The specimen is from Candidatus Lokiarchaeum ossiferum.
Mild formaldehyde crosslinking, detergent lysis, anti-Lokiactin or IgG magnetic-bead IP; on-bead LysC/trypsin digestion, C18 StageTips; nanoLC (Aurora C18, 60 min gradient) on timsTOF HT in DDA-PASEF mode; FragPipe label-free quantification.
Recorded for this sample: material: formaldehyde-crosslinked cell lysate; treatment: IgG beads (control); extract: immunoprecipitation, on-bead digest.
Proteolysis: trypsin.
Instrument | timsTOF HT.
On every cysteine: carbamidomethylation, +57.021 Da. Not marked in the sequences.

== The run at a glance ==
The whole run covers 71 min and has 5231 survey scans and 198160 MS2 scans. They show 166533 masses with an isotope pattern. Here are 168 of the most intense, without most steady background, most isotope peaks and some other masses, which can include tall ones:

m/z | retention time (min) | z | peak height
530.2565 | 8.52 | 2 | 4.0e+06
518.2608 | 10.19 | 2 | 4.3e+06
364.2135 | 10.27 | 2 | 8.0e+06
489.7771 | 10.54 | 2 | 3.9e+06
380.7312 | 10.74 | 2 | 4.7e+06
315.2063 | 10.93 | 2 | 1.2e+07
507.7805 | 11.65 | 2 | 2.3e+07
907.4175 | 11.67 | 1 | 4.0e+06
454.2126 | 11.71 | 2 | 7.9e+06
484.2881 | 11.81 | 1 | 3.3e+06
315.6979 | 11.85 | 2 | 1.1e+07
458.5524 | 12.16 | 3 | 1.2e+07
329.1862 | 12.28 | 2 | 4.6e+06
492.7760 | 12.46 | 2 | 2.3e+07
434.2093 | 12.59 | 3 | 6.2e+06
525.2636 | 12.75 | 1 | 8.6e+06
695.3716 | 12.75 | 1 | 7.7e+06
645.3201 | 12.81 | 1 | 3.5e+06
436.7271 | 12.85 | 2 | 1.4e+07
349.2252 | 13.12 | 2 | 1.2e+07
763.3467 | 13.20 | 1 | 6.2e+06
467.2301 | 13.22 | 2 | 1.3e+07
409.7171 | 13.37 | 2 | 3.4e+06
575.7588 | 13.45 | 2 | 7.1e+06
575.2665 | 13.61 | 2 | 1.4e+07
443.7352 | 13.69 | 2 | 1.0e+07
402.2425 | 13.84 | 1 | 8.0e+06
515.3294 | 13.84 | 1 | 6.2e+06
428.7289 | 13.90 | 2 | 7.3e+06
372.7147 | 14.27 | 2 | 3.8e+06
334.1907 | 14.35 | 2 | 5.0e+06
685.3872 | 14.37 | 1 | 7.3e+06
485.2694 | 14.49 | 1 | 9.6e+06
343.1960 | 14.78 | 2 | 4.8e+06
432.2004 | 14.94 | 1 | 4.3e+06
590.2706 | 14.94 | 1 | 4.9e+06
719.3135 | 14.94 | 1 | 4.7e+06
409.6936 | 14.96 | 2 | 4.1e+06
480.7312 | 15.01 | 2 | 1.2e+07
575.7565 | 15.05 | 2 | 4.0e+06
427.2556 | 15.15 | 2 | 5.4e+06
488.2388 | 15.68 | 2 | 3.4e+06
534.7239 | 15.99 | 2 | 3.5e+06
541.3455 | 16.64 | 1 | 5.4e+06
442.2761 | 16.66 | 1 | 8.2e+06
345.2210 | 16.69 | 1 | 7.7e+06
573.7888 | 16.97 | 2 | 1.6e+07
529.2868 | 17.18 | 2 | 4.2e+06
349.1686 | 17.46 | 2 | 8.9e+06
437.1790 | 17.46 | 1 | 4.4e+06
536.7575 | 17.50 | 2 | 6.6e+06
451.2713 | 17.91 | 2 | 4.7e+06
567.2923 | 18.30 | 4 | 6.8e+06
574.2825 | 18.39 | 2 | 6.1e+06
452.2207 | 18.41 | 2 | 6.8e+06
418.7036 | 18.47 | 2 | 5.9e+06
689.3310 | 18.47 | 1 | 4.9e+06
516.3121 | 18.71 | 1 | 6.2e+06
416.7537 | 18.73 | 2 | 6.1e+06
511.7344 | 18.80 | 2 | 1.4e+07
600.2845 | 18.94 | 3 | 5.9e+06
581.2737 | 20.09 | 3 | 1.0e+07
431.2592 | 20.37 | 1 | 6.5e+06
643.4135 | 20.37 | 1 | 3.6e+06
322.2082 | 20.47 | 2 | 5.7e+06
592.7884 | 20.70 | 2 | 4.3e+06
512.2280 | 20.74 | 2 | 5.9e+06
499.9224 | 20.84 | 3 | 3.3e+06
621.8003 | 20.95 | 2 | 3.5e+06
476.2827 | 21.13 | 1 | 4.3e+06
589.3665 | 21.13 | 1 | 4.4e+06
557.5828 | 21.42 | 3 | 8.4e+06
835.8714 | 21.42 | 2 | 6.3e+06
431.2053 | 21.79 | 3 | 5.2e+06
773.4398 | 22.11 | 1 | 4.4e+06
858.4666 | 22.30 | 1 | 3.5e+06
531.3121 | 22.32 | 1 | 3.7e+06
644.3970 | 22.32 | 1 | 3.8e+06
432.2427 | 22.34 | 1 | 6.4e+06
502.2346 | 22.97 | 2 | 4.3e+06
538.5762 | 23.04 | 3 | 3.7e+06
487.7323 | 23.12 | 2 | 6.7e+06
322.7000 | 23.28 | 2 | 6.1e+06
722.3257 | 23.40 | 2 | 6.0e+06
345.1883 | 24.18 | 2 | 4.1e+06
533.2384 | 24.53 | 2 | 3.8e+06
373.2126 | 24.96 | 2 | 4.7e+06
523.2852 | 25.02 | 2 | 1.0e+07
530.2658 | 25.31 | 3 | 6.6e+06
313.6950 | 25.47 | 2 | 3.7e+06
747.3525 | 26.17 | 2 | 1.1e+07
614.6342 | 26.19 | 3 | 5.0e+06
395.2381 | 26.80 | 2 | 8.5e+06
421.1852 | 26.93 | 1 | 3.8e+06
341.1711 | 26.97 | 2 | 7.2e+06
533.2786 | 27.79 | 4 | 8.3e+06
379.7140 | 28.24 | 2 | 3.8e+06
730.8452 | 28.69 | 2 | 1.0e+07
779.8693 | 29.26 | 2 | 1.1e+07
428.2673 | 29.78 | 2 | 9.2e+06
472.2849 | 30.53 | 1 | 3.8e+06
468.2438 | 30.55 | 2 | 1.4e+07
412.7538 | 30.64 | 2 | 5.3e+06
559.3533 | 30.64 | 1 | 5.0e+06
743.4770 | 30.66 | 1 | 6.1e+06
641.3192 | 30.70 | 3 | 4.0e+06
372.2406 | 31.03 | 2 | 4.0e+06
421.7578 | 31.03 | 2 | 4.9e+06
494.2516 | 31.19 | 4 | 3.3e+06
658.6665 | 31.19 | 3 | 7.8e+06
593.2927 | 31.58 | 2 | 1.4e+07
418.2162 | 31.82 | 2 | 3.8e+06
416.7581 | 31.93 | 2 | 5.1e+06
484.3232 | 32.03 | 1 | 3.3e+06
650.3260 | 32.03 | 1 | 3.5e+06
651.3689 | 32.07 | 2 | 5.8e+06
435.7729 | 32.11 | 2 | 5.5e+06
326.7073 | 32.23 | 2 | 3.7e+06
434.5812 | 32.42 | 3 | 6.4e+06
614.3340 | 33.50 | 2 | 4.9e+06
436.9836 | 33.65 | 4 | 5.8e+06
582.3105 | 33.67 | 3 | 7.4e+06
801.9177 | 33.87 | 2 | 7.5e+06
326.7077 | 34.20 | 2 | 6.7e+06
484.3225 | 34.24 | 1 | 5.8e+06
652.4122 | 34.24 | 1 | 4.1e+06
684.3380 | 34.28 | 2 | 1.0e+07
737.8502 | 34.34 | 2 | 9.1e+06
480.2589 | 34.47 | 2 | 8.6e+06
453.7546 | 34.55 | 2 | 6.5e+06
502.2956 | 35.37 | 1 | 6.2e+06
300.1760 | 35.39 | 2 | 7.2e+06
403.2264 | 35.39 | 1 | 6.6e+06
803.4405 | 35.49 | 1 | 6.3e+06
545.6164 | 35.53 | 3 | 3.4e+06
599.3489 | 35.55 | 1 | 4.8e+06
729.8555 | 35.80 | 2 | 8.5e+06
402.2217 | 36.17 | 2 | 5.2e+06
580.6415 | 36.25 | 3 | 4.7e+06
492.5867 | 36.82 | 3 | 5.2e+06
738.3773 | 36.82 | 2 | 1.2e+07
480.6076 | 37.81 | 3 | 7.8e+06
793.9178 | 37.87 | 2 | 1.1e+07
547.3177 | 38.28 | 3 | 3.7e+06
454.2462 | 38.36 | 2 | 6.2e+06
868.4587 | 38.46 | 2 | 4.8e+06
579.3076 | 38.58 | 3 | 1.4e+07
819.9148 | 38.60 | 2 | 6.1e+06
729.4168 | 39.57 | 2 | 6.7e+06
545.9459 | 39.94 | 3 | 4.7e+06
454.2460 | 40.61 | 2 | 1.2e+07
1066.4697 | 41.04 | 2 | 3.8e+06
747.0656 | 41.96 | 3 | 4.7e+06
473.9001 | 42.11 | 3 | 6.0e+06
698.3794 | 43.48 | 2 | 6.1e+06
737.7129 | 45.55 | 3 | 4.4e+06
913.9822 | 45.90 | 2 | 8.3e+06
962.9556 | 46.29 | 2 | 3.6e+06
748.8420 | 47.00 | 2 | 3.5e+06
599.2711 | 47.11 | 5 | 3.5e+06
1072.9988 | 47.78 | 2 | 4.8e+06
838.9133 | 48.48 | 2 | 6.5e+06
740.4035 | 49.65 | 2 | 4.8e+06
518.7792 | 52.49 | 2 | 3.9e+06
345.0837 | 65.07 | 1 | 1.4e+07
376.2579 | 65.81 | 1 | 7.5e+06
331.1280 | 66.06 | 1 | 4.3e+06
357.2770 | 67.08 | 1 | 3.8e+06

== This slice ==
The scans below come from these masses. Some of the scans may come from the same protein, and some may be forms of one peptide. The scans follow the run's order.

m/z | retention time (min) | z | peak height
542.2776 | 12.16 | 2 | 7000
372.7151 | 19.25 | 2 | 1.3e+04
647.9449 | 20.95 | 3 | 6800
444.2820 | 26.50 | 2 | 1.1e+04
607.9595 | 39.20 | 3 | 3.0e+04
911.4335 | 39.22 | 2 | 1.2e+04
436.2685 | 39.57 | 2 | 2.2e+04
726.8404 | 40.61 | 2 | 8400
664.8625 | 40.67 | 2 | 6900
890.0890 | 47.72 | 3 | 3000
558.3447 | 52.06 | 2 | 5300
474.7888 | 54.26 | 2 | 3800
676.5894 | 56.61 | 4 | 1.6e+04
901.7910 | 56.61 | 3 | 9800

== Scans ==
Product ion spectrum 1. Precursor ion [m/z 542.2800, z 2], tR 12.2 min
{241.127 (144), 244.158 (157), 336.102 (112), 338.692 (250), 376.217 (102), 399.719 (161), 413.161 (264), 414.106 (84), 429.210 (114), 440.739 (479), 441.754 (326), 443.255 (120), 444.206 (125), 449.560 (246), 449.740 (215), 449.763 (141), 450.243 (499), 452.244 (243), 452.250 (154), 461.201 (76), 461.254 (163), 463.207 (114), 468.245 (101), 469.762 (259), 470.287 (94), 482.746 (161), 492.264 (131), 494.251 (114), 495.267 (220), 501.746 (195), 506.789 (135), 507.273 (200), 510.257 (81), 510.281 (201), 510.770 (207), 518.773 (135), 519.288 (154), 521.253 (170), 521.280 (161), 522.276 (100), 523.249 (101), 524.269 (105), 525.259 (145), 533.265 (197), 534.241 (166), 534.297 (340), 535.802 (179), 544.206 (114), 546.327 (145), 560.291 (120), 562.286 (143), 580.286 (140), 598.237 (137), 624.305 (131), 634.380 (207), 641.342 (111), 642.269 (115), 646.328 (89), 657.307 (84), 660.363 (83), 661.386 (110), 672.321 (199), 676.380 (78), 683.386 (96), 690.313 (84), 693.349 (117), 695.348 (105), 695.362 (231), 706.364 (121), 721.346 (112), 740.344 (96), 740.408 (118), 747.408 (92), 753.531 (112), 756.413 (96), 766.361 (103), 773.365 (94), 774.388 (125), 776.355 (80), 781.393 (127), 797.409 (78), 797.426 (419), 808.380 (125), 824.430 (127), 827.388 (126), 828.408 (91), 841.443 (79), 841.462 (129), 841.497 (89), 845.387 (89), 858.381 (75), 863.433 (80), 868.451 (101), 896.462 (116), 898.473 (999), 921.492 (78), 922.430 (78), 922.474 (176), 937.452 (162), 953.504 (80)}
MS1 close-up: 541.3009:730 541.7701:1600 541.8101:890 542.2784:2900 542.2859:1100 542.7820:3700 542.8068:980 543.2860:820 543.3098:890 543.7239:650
Matches:
1) GQTGGHGLTAGK	almost certain
Source protein: Large ribosomal subunit protein uL15 (rpl15, A0ABY6HUT0)
Identified fragments: y4 (376.22) | y6 (546.33) | y7 (683.39) | y8 (740.41) | y9 (797.43) | y10 (898.47) | y10²⁺ (449.74) | b11 (937.45) | y10-H2O²⁺ (440.74)

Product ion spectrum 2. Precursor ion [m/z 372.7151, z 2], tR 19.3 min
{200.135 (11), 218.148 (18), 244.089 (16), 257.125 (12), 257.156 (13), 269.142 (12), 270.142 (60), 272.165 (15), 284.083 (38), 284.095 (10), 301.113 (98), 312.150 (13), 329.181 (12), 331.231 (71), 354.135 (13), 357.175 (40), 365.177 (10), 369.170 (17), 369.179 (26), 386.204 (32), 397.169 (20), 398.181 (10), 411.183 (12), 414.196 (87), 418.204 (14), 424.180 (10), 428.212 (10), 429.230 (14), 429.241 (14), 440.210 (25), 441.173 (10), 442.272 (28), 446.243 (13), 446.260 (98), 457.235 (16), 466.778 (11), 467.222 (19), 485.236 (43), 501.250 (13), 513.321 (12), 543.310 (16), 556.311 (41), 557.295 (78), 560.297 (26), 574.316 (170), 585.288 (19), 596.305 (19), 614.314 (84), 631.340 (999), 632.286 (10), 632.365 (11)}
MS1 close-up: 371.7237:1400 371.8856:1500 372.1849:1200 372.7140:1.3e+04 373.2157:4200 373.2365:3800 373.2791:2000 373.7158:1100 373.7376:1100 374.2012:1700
Matches:
1) LGQDLAK	highly likely
Source protein: Pyruvate synthase subunit PorA (NEF87_002874, A0ABY6HVV1)
Identified fragments: y2 (218.15) | y3 (331.23) | y4 (446.26) | y5 (574.32) | y6 (631.34) | b4 (414.20) | y4-NH3 (429.23) | y5-H2O (556.31) | y5-NH3 (557.30) | y6-NH3 (614.31) | b4-NH3 (397.17) | int. GQD (301.11) | int. QDL (357.18) | int. QDLA (428.21)

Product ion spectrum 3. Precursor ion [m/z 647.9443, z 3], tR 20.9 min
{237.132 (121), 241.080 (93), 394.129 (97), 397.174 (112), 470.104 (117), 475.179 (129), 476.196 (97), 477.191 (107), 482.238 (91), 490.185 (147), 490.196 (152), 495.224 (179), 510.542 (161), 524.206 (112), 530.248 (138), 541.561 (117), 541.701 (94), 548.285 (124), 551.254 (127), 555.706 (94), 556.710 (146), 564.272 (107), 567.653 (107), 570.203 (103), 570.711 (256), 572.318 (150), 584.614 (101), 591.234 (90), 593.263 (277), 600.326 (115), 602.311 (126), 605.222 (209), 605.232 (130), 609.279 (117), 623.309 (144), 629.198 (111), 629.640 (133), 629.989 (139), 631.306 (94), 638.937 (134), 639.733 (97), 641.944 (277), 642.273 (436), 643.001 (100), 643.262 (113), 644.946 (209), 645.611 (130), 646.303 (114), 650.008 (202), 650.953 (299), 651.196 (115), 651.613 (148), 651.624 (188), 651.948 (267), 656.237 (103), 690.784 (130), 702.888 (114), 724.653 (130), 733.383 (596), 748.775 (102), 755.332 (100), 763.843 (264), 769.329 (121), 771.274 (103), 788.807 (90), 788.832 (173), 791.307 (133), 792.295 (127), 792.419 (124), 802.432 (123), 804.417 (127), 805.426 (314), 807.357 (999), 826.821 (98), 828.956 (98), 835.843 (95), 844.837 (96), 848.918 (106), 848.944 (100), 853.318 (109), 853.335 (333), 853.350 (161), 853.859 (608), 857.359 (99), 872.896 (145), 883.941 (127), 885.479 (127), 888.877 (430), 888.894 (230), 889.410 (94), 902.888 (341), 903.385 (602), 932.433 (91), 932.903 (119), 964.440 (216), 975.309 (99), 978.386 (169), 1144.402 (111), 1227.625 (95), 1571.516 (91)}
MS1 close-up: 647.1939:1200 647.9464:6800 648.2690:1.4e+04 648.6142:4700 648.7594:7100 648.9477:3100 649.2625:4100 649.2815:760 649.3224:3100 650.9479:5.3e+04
Matches:
1) HVEEACDHCASVADSVR	almost certain
Source protein: DUF47 family protein (NEF87_004133, A0ABY6HWE0)
Identified fragments: y7 (733.38) | y8 (804.42) | y9 (964.44) | y10²⁺ (551.25) | y14²⁺ (788.83) | y15²⁺ (853.35) | y16²⁺ (902.89) | b2 (237.13) | b4 (495.22) | b8 (978.39) | b10²⁺ (605.22) | b14²⁺ (791.31) | y5-NH3 (530.25) | y15-NH3²⁺ (844.84) | b11-H2O²⁺ (639.73) | prec-H2O³⁺ (641.94) | prec-NH3³⁺ (642.27) | y16²⁺ isotope (903.39)

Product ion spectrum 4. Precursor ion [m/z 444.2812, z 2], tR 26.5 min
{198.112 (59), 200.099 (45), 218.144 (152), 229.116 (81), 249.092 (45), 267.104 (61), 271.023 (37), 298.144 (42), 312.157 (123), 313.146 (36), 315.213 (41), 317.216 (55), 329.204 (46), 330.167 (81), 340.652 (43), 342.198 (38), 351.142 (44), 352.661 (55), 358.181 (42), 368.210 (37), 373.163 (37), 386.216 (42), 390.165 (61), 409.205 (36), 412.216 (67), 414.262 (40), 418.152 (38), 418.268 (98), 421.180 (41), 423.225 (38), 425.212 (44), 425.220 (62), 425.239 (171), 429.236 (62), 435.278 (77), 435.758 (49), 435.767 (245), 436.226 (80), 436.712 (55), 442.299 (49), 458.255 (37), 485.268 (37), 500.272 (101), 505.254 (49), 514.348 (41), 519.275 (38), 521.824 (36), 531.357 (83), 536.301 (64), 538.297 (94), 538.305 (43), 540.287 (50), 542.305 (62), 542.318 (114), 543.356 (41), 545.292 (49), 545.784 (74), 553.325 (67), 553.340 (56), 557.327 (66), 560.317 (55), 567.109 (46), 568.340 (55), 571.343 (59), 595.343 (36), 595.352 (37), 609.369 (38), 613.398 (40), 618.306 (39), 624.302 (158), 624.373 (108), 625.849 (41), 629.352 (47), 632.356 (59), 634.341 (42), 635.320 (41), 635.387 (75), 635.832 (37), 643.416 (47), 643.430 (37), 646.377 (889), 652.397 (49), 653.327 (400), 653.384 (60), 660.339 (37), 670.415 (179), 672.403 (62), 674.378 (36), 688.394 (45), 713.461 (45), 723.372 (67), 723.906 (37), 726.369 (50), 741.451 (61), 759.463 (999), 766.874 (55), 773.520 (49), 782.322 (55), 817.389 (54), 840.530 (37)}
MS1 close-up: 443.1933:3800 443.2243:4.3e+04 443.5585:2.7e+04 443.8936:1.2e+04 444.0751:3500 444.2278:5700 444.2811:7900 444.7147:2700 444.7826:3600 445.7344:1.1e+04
Matches:
1) KLDITVAK	almost certain
Source protein: Large ribosomal subunit protein uL15 (rpl15, A0ABY6HUT0)
Identified fragments: y3 (317.22) | y4 (418.27) | y5 (531.36) | y6 (646.38) | y7 (759.46) | b5 (571.34) | b6 (670.42) | b7 (741.45) | y6-NH3 (629.35) | b5-H2O (553.34) | b6-H2O (652.40) | b6-NH3 (653.38) | a7 (713.46) | prec-H2O²⁺ (435.28) | prec-NH3²⁺ (435.77) | int. DIT-H2O (312.16) | int. DIT (330.17) | int. DITV (429.24)

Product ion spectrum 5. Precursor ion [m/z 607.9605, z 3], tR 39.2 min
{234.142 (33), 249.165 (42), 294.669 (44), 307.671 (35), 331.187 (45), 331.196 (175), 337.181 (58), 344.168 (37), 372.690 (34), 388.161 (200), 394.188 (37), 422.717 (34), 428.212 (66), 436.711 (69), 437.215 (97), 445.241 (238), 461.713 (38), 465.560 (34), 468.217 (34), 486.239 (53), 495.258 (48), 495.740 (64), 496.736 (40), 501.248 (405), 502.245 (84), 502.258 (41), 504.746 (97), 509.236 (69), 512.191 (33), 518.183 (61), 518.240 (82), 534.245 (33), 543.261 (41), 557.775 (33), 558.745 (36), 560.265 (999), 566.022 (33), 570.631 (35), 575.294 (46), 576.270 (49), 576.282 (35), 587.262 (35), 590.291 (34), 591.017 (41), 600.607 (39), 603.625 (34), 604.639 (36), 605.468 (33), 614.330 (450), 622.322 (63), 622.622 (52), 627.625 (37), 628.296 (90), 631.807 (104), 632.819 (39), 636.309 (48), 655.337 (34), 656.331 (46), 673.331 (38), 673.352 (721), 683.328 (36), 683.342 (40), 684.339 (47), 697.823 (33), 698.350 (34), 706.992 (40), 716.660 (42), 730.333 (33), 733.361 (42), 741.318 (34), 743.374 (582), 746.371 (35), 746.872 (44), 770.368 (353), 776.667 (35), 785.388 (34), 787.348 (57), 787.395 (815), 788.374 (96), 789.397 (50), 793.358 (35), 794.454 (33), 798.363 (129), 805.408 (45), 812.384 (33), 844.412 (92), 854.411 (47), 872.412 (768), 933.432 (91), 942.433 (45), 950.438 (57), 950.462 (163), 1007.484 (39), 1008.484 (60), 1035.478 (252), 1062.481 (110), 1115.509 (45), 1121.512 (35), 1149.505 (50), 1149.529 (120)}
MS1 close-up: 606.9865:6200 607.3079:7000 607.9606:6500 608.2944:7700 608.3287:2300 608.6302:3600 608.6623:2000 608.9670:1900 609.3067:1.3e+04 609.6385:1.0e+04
Matches:
1) SYHLIEEYNLDNPSK	almost certain
Source protein: Pyruvate synthase subunit PorA (NEF87_002874, A0ABY6HVV1)
Identified fragments: y2 (234.14) | y3 (331.20) | y4 (445.24) | y5 (560.27) | y6 (673.35) | y6²⁺ (337.18) | y7 (787.40) | y8 (950.46) | b3 (388.16) | b4 (501.25) | b5 (614.33) | b5²⁺ (307.67) | b6 (743.37) | b7 (872.41) | b7²⁺ (436.71) | b8 (1035.48) | b8²⁺ (518.24) | b9 (1149.53) | b10²⁺ (631.81) | y4-NH3 (428.21) | y6-H2O (655.34) | y6-NH3 (656.33) | y7-NH3 (770.37) | y8-NH3 (933.43) | y9-NH3 (1062.48) | b7-H2O (854.41) | b8-H2O²⁺ (509.24) | a8 (1007.48)

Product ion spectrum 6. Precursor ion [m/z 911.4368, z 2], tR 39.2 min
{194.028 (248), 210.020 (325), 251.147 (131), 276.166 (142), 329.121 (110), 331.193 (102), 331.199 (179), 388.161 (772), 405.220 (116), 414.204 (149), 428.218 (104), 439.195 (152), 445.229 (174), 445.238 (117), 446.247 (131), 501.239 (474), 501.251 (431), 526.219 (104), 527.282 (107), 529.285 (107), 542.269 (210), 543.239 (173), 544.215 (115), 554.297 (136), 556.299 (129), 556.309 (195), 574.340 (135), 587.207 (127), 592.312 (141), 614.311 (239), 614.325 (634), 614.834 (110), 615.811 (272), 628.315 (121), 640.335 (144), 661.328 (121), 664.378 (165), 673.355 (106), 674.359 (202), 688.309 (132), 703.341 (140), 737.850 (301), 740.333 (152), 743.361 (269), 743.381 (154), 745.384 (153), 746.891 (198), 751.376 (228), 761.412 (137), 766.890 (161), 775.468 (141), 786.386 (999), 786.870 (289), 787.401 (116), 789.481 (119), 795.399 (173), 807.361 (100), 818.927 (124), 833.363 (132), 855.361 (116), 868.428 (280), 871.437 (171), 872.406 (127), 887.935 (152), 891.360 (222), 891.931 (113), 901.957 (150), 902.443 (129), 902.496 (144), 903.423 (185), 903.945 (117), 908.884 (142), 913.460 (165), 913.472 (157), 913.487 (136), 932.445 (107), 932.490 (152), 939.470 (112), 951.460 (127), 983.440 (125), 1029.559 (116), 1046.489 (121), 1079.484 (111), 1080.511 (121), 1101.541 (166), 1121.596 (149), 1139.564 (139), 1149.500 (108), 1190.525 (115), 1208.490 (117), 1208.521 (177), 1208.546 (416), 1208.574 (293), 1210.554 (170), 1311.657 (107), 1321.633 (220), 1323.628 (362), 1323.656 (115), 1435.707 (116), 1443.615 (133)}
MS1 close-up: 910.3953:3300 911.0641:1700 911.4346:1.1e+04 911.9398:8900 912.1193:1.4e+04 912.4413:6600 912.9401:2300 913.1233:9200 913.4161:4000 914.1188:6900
The same neutral mass as scan 5, in a different charge state and at about the same time. Recurring here: that scan's b4, b5, b6, b7, y3, y4, y6 and y7.
Matches:
1) SYHLIEEYNLDNPSK	almost certain
Source protein: Pyruvate synthase subunit PorA (NEF87_002874, A0ABY6HVV1)
Identified fragments: y3 (331.20) | y4 (445.24) | y6 (673.36) | y7 (787.40) | y9 (1079.48) | y10 (1208.55) | y11 (1321.63) | y11²⁺ (661.33) | y13²⁺ (786.39) | b3 (388.16) | b4 (501.25) | b5 (614.33) | b6 (743.38) | b7 (872.41) | b9 (1149.50) | y4-NH3 (428.22) | y5-NH3 (543.24) | y8-H2O (932.45) | y10-H2O (1190.53) | prec-H2O²⁺ (902.44)

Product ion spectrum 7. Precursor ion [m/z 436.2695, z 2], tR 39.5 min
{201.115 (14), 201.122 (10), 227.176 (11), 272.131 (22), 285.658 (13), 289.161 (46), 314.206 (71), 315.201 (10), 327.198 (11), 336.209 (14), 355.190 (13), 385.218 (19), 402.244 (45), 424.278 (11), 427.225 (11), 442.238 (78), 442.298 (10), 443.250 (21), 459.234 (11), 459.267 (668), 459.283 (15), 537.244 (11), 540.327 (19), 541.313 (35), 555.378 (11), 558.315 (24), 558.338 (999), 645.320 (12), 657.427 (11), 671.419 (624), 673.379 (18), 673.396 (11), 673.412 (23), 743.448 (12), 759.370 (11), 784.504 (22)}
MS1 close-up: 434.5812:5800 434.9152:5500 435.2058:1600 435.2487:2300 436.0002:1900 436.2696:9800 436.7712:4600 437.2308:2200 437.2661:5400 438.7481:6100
Matches:
1) SLIVGLGGR	almost certain
Source protein: Pyruvate synthase subunit PorA (NEF87_002874, A0ABY6HVV1)
Identified fragments: y3 (289.16) | y4 (402.24) | y5 (459.27) | y6 (558.34) | y7 (671.42) | y7²⁺ (336.21) | y8 (784.50) | b2 (201.12) | b3 (314.21) | y3-NH3 (272.13) | y4-NH3 (385.22) | y5-NH3 (442.24) | y6-NH3 (541.31) | int. LI (227.18)

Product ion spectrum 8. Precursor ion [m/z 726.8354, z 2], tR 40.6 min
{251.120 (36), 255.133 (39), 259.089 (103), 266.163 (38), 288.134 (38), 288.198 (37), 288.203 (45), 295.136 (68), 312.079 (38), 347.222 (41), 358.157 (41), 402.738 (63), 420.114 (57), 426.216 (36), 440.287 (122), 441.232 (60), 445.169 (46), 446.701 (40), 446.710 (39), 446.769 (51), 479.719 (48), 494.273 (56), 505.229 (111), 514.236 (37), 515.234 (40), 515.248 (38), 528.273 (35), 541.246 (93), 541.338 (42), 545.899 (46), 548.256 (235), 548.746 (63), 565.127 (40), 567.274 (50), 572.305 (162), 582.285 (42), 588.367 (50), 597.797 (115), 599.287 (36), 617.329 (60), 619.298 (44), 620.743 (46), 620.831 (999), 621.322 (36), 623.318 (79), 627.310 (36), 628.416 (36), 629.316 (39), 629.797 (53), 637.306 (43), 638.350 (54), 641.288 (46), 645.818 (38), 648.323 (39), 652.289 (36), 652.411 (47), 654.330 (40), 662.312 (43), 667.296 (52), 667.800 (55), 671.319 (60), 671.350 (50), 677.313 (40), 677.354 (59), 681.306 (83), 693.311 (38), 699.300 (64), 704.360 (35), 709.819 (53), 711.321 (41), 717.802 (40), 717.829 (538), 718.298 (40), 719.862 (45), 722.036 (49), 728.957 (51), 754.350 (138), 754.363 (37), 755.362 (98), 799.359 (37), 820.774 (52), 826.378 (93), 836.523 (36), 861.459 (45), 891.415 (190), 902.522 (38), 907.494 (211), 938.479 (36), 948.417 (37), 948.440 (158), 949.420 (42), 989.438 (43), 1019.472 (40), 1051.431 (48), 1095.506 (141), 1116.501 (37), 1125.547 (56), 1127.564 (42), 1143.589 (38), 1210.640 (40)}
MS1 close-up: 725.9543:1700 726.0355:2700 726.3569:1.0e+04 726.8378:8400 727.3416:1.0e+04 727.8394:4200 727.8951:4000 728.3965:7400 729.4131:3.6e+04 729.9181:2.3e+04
Matches:
1) EEVFGHMETAFR	almost certain
Source protein: Pyruvate synthase subunit PorA (NEF87_002874, A0ABY6HVV1)
Identified fragments: y4 (494.27) | y5 (623.32) | y6 (754.35) | y7 (891.42) | y8 (948.44) | y9 (1095.51) | y9²⁺ (548.26) | y10²⁺ (597.80) | y11²⁺ (662.31) | b2 (259.09) | b3 (358.16) | b4 (505.23) | b6 (699.30) | b6-H2O (681.31) | a6 (671.32) | prec-H2O²⁺ (717.83)

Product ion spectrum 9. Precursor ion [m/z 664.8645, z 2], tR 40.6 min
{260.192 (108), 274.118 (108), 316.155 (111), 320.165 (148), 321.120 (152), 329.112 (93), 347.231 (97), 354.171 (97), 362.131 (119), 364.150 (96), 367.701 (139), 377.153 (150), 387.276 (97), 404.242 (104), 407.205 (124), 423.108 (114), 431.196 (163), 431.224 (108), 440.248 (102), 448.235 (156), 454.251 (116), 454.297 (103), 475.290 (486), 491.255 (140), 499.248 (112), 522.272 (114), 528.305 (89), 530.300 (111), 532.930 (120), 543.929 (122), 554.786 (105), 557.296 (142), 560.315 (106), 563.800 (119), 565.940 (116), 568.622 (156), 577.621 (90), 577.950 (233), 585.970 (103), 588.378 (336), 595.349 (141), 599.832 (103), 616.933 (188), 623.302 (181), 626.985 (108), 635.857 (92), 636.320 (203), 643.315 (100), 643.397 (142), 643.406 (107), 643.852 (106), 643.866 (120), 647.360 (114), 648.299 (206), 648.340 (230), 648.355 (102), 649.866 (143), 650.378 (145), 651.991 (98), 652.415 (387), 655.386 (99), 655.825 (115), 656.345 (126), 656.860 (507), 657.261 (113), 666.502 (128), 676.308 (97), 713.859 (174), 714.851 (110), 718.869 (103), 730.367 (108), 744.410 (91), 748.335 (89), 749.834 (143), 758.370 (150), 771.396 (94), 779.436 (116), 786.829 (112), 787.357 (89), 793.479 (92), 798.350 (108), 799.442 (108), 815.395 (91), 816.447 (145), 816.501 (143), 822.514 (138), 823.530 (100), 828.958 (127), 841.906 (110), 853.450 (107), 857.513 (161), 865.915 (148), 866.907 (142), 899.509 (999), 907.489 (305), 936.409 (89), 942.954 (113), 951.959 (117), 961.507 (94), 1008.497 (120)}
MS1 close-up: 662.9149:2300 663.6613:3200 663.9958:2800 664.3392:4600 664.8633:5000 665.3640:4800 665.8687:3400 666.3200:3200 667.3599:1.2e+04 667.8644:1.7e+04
Matches:
1) SWRPFPAAQLR	highly likely
Source protein: Pyruvate synthase subunit PorA (NEF87_002874, A0ABY6HVV1)
Identified fragments: y6 (655.39) | y8 (899.51) | y9²⁺ (528.31) | b2 (274.12) | b6 (771.40) | b8-H2O²⁺ (448.24) | prec-NH3²⁺ (656.35)

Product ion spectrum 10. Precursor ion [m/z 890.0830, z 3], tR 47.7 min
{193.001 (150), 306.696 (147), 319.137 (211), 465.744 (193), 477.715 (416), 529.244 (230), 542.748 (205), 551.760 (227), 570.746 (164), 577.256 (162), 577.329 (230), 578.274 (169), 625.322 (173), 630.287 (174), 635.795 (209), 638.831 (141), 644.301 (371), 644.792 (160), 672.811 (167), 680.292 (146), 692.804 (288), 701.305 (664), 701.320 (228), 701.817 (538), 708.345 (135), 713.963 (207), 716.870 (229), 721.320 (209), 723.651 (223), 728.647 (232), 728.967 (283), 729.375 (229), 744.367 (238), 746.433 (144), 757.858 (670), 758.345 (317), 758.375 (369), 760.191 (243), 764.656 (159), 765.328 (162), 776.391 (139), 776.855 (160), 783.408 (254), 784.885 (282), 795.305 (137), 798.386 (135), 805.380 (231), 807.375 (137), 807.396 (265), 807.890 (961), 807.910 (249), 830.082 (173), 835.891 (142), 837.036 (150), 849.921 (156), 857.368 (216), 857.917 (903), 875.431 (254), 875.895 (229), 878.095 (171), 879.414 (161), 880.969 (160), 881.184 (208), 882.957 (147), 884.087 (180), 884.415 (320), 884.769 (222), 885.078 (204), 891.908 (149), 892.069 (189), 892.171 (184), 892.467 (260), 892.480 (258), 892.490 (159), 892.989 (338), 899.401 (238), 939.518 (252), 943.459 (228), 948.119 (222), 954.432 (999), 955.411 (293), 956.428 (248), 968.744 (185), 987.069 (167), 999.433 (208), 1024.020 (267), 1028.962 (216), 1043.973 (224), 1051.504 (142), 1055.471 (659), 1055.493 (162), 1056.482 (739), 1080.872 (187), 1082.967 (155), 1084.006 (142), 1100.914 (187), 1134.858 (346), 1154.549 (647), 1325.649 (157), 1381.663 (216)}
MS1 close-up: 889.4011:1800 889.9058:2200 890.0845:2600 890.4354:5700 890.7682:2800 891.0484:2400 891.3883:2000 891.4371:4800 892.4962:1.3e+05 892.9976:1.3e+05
Matches:
1) HHLNPENTGTWGGIVTPDYFAEGR	highly likely
Source protein: Pyruvate synthase subunit PorA (NEF87_002874, A0ABY6HVV1)
Identified fragments: y7 (857.37) | y8 (954.43) | y8²⁺ (477.72) | y9 (1055.47) | y10 (1154.55) | y13 (1381.66) | y20²⁺ (1084.01) | b11²⁺ (644.30) | b12²⁺ (672.81) | b13²⁺ (701.32) | b14²⁺ (757.86) | b15²⁺ (807.40) | b16²⁺ (857.92) | y11-H2O²⁺ (625.32) | b10-NH3²⁺ (542.75) | b11-NH3²⁺ (635.80) | b13-NH3²⁺ (692.80) | b15-H2O²⁺ (798.39) | prec-H2O³⁺ (884.09) | prec-NH3³⁺ (884.42) | y9 isotope (1056.48)

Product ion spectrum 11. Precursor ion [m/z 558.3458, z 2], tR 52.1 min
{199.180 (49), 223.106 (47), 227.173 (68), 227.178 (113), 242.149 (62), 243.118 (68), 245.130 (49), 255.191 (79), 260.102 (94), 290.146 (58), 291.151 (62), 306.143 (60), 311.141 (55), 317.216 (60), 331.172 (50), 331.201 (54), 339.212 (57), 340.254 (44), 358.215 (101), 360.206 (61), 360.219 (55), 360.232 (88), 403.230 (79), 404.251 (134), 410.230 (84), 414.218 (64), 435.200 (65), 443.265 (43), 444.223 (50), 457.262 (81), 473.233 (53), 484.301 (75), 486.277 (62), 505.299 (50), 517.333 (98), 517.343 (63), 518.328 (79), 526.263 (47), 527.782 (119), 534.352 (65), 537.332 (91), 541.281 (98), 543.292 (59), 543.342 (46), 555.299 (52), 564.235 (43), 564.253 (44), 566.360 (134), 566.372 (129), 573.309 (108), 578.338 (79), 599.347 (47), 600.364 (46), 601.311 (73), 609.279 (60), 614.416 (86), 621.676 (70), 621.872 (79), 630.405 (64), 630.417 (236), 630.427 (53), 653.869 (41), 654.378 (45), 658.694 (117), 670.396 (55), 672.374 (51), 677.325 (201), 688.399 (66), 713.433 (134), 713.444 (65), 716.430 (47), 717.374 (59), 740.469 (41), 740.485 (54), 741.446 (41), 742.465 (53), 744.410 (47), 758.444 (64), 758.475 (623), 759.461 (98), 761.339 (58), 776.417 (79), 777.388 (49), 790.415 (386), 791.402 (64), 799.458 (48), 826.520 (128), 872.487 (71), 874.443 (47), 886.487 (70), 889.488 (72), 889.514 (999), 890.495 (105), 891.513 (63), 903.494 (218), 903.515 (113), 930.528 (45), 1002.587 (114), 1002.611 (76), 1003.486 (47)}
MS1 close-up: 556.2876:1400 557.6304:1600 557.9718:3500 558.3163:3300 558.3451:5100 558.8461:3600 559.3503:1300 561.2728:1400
Matches:
1) IIMQLLSVAK	almost certain
Source protein: DUF47 family protein (NEF87_004133, A0ABY6HWE0)
Identified fragments: y3 (317.22) | y4 (404.25) | y5 (517.33) | y6 (630.42) | y7 (758.48) | y8 (889.51) | y9 (1002.61) | b2 (227.17) | b3 (358.22) | b4 (486.28) | b5 (599.35) | y7-H2O (740.47) | y7-NH3 (741.45) | y8-NH3 (872.49) | a2 (199.18)

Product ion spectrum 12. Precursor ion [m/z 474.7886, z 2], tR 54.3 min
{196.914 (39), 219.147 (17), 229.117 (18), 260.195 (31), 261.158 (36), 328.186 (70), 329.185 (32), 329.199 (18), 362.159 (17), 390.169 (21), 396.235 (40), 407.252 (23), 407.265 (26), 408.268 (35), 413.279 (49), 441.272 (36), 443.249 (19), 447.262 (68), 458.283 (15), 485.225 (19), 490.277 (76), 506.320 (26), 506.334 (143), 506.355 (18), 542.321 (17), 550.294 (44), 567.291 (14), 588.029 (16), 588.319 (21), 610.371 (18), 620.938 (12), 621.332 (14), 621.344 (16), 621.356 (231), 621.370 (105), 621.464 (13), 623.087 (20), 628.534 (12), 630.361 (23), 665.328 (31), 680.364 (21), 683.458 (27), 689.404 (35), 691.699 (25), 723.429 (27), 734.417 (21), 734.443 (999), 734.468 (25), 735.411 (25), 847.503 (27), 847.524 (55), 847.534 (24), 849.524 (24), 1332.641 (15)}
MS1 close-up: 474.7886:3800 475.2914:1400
Matches:
1) TLIDVFIK	almost certain
Source protein: DUF47 family protein (NEF87_004133, A0ABY6HWE0)
Identified fragments: y2 (260.20) | y3 (407.27) | y4 (506.33) | y5 (621.36) | y6 (734.44) | y7 (847.52) | b4 (443.25) | b5 (542.32) | int. ID (229.12) | int. FI (261.16) | int. IDV (328.19) | int. LIDV (441.27)

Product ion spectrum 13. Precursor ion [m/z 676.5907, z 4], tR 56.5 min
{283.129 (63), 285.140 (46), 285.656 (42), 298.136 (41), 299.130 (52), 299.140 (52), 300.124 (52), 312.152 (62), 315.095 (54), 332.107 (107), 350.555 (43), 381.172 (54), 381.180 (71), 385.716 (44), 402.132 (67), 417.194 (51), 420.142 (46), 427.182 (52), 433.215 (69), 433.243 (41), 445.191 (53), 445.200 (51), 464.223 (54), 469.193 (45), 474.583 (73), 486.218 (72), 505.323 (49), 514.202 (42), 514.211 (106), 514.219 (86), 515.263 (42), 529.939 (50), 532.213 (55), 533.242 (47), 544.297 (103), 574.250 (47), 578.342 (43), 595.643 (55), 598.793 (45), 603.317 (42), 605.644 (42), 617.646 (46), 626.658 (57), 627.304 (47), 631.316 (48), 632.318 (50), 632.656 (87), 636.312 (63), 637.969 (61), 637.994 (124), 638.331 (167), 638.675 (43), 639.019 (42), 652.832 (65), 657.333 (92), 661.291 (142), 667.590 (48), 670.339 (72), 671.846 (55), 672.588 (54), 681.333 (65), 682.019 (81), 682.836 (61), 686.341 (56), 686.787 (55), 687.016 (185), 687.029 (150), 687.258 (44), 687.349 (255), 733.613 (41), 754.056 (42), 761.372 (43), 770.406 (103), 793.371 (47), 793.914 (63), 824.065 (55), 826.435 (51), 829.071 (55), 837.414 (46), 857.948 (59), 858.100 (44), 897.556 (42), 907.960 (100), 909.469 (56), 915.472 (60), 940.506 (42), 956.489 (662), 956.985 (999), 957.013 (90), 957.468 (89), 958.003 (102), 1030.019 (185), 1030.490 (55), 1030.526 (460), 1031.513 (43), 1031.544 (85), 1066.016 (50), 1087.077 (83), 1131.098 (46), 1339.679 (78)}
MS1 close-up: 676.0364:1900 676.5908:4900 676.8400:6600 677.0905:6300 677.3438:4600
Matches:
1) ISEDSLFPTQFVHDGFIISHSAQK	highly likely
Source protein: Pyruvate synthase subunit PorA (NEF87_002874, A0ABY6HVV1)
Identified fragments: y4 (433.24) | y5²⁺ (285.66) | y6 (657.33) | y7 (770.41) | y7²⁺ (385.72) | y10²⁺ (544.30) | y12 (1339.68) | y12²⁺ (670.34) | y16²⁺ (907.96) | y16³⁺ (605.64) | y17²⁺ (956.49) | y17³⁺ (637.99) | y18²⁺ (1030.02) | y18³⁺ (687.02) | b4 (445.19) | b3-H2O (312.15) | b4-H2O (427.18) | b5-H2O (514.21) | b6-H2O (627.30) | a4 (417.19) | int. SED (332.11) | y17³⁺ isotope (638.33) | y18³⁺ isotope (687.35) | y17²⁺ isotope (956.99)

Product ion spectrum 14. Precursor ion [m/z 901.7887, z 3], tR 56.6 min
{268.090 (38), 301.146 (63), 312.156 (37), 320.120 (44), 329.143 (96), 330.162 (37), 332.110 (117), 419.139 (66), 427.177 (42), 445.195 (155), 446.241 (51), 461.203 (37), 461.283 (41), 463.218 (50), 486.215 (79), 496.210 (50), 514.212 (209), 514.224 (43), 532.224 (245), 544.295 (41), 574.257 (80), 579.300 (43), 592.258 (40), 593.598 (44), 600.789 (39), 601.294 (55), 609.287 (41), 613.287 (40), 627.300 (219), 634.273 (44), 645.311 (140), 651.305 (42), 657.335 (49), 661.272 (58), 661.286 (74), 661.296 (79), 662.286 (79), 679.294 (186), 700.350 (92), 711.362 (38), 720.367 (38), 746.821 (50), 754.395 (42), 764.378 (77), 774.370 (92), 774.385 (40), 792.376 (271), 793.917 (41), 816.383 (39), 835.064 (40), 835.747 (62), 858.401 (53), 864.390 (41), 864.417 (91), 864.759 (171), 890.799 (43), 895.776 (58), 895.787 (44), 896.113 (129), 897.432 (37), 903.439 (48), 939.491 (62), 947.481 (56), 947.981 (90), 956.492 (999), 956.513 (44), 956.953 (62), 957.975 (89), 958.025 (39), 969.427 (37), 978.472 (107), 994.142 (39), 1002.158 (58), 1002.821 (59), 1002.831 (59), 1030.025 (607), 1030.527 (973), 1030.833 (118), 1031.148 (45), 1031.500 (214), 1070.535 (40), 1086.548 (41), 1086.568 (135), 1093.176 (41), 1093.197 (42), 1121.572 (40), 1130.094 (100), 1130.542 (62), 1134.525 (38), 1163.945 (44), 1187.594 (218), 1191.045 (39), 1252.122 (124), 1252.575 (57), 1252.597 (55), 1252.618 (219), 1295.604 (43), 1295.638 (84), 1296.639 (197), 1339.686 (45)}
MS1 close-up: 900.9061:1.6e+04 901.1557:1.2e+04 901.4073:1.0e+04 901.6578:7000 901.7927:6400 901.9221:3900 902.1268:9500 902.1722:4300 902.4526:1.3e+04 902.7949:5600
Same neutral mass as scan 13, at another charge and at about the same time. Recurring here: scan 13's b4, y6, y10²⁺, y12, y17²⁺ and y18²⁺.
Matches:
1) ISEDSLFPTQFVHDGFIISHSAQK	highly likely
Source protein: Pyruvate synthase subunit PorA (NEF87_002874, A0ABY6HVV1)
Identified fragments: y6 (657.34) | y10²⁺ (544.30) | y12 (1339.69) | y17²⁺ (956.49) | y18²⁺ (1030.03) | y19²⁺ (1086.57) | y20²⁺ (1130.09) | y21²⁺ (1187.59) | y22²⁺ (1252.12) | y23²⁺ (1295.64) | b3 (330.16) | b4 (445.20) | b5 (532.22) | b6 (645.31) | b7 (792.38) | y13-NH3²⁺ (711.36) | y17-H2O²⁺ (947.48) | y17-NH3²⁺ (947.98) | y20-NH3²⁺ (1121.57) | b3-H2O (312.16) | b4-H2O (427.18) | b5-H2O (514.21) | b6-H2O (627.30) | b7-H2O (774.37) | prec-H2O³⁺ (895.79) | prec-NH3³⁺ (896.11) | int. SED (332.11) | int. SEDS (419.14) | int. DSLF (463.22) | y18²⁺ isotope (1030.53) | y22²⁺ isotope (1252.62)

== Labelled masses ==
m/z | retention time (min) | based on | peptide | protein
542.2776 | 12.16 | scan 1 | GQTGGHGLTAGK | rpl15
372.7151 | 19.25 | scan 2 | LGQDLAK | Pyruvate synthase subunit PorA (A0ABY6HVV1)
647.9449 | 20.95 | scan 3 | HVEEACDHCASVADSVR | DUF47 family protein (A0ABY6HWE0)
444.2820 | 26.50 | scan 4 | KLDITVAK | rpl15
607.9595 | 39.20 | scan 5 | SYHLIEEYNLDNPSK | Pyruvate synthase subunit PorA (A0ABY6HVV1)
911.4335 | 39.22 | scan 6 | SYHLIEEYNLDNPSK | Pyruvate synthase subunit PorA (A0ABY6HVV1)
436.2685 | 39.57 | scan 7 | SLIVGLGGR | Pyruvate synthase subunit PorA (A0ABY6HVV1)
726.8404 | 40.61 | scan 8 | EEVFGHMETAFR | Pyruvate synthase subunit PorA (A0ABY6HVV1)
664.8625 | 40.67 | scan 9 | SWRPFPAAQLR | Pyruvate synthase subunit PorA (A0ABY6HVV1)
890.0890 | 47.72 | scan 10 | HHLNPENTGTWGGIVTPDYFAEGR | Pyruvate synthase subunit PorA (A0ABY6HVV1)
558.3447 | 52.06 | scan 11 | IIMQLLSVAK | DUF47 family protein (A0ABY6HWE0)
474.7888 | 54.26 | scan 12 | TLIDVFIK | DUF47 family protein (A0ABY6HWE0)
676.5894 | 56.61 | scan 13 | ISEDSLFPTQFVHDGFIISHSAQK | Pyruvate synthase subunit PorA (A0ABY6HVV1)
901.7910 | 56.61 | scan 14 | ISEDSLFPTQFVHDGFIISHSAQK | Pyruvate synthase subunit PorA (A0ABY6HVV1)

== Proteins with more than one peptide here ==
- Scans 1 and 4: 2 peptides of Large ribosomal subunit protein uL15 (rpl15, A0ABY6HUT0). These scans cover residues 30-41 and 133-140 of its 163 residues.
- Scans 2, 5, 6, 7, 8, 9, 10, 13 and 14: 7 peptides of Pyruvate synthase subunit PorA (NEF87_002874, A0ABY6HVV1). These scans cover residues 166-189, 208-250, 259-273, 303-313 and 357-365 of its 407 residues.
- Scans 3, 11 and 12: 3 peptides of DUF47 family protein (NEF87_004133, A0ABY6HWE0). These scans cover residues 117-124 and 178-204 of its 210 residues.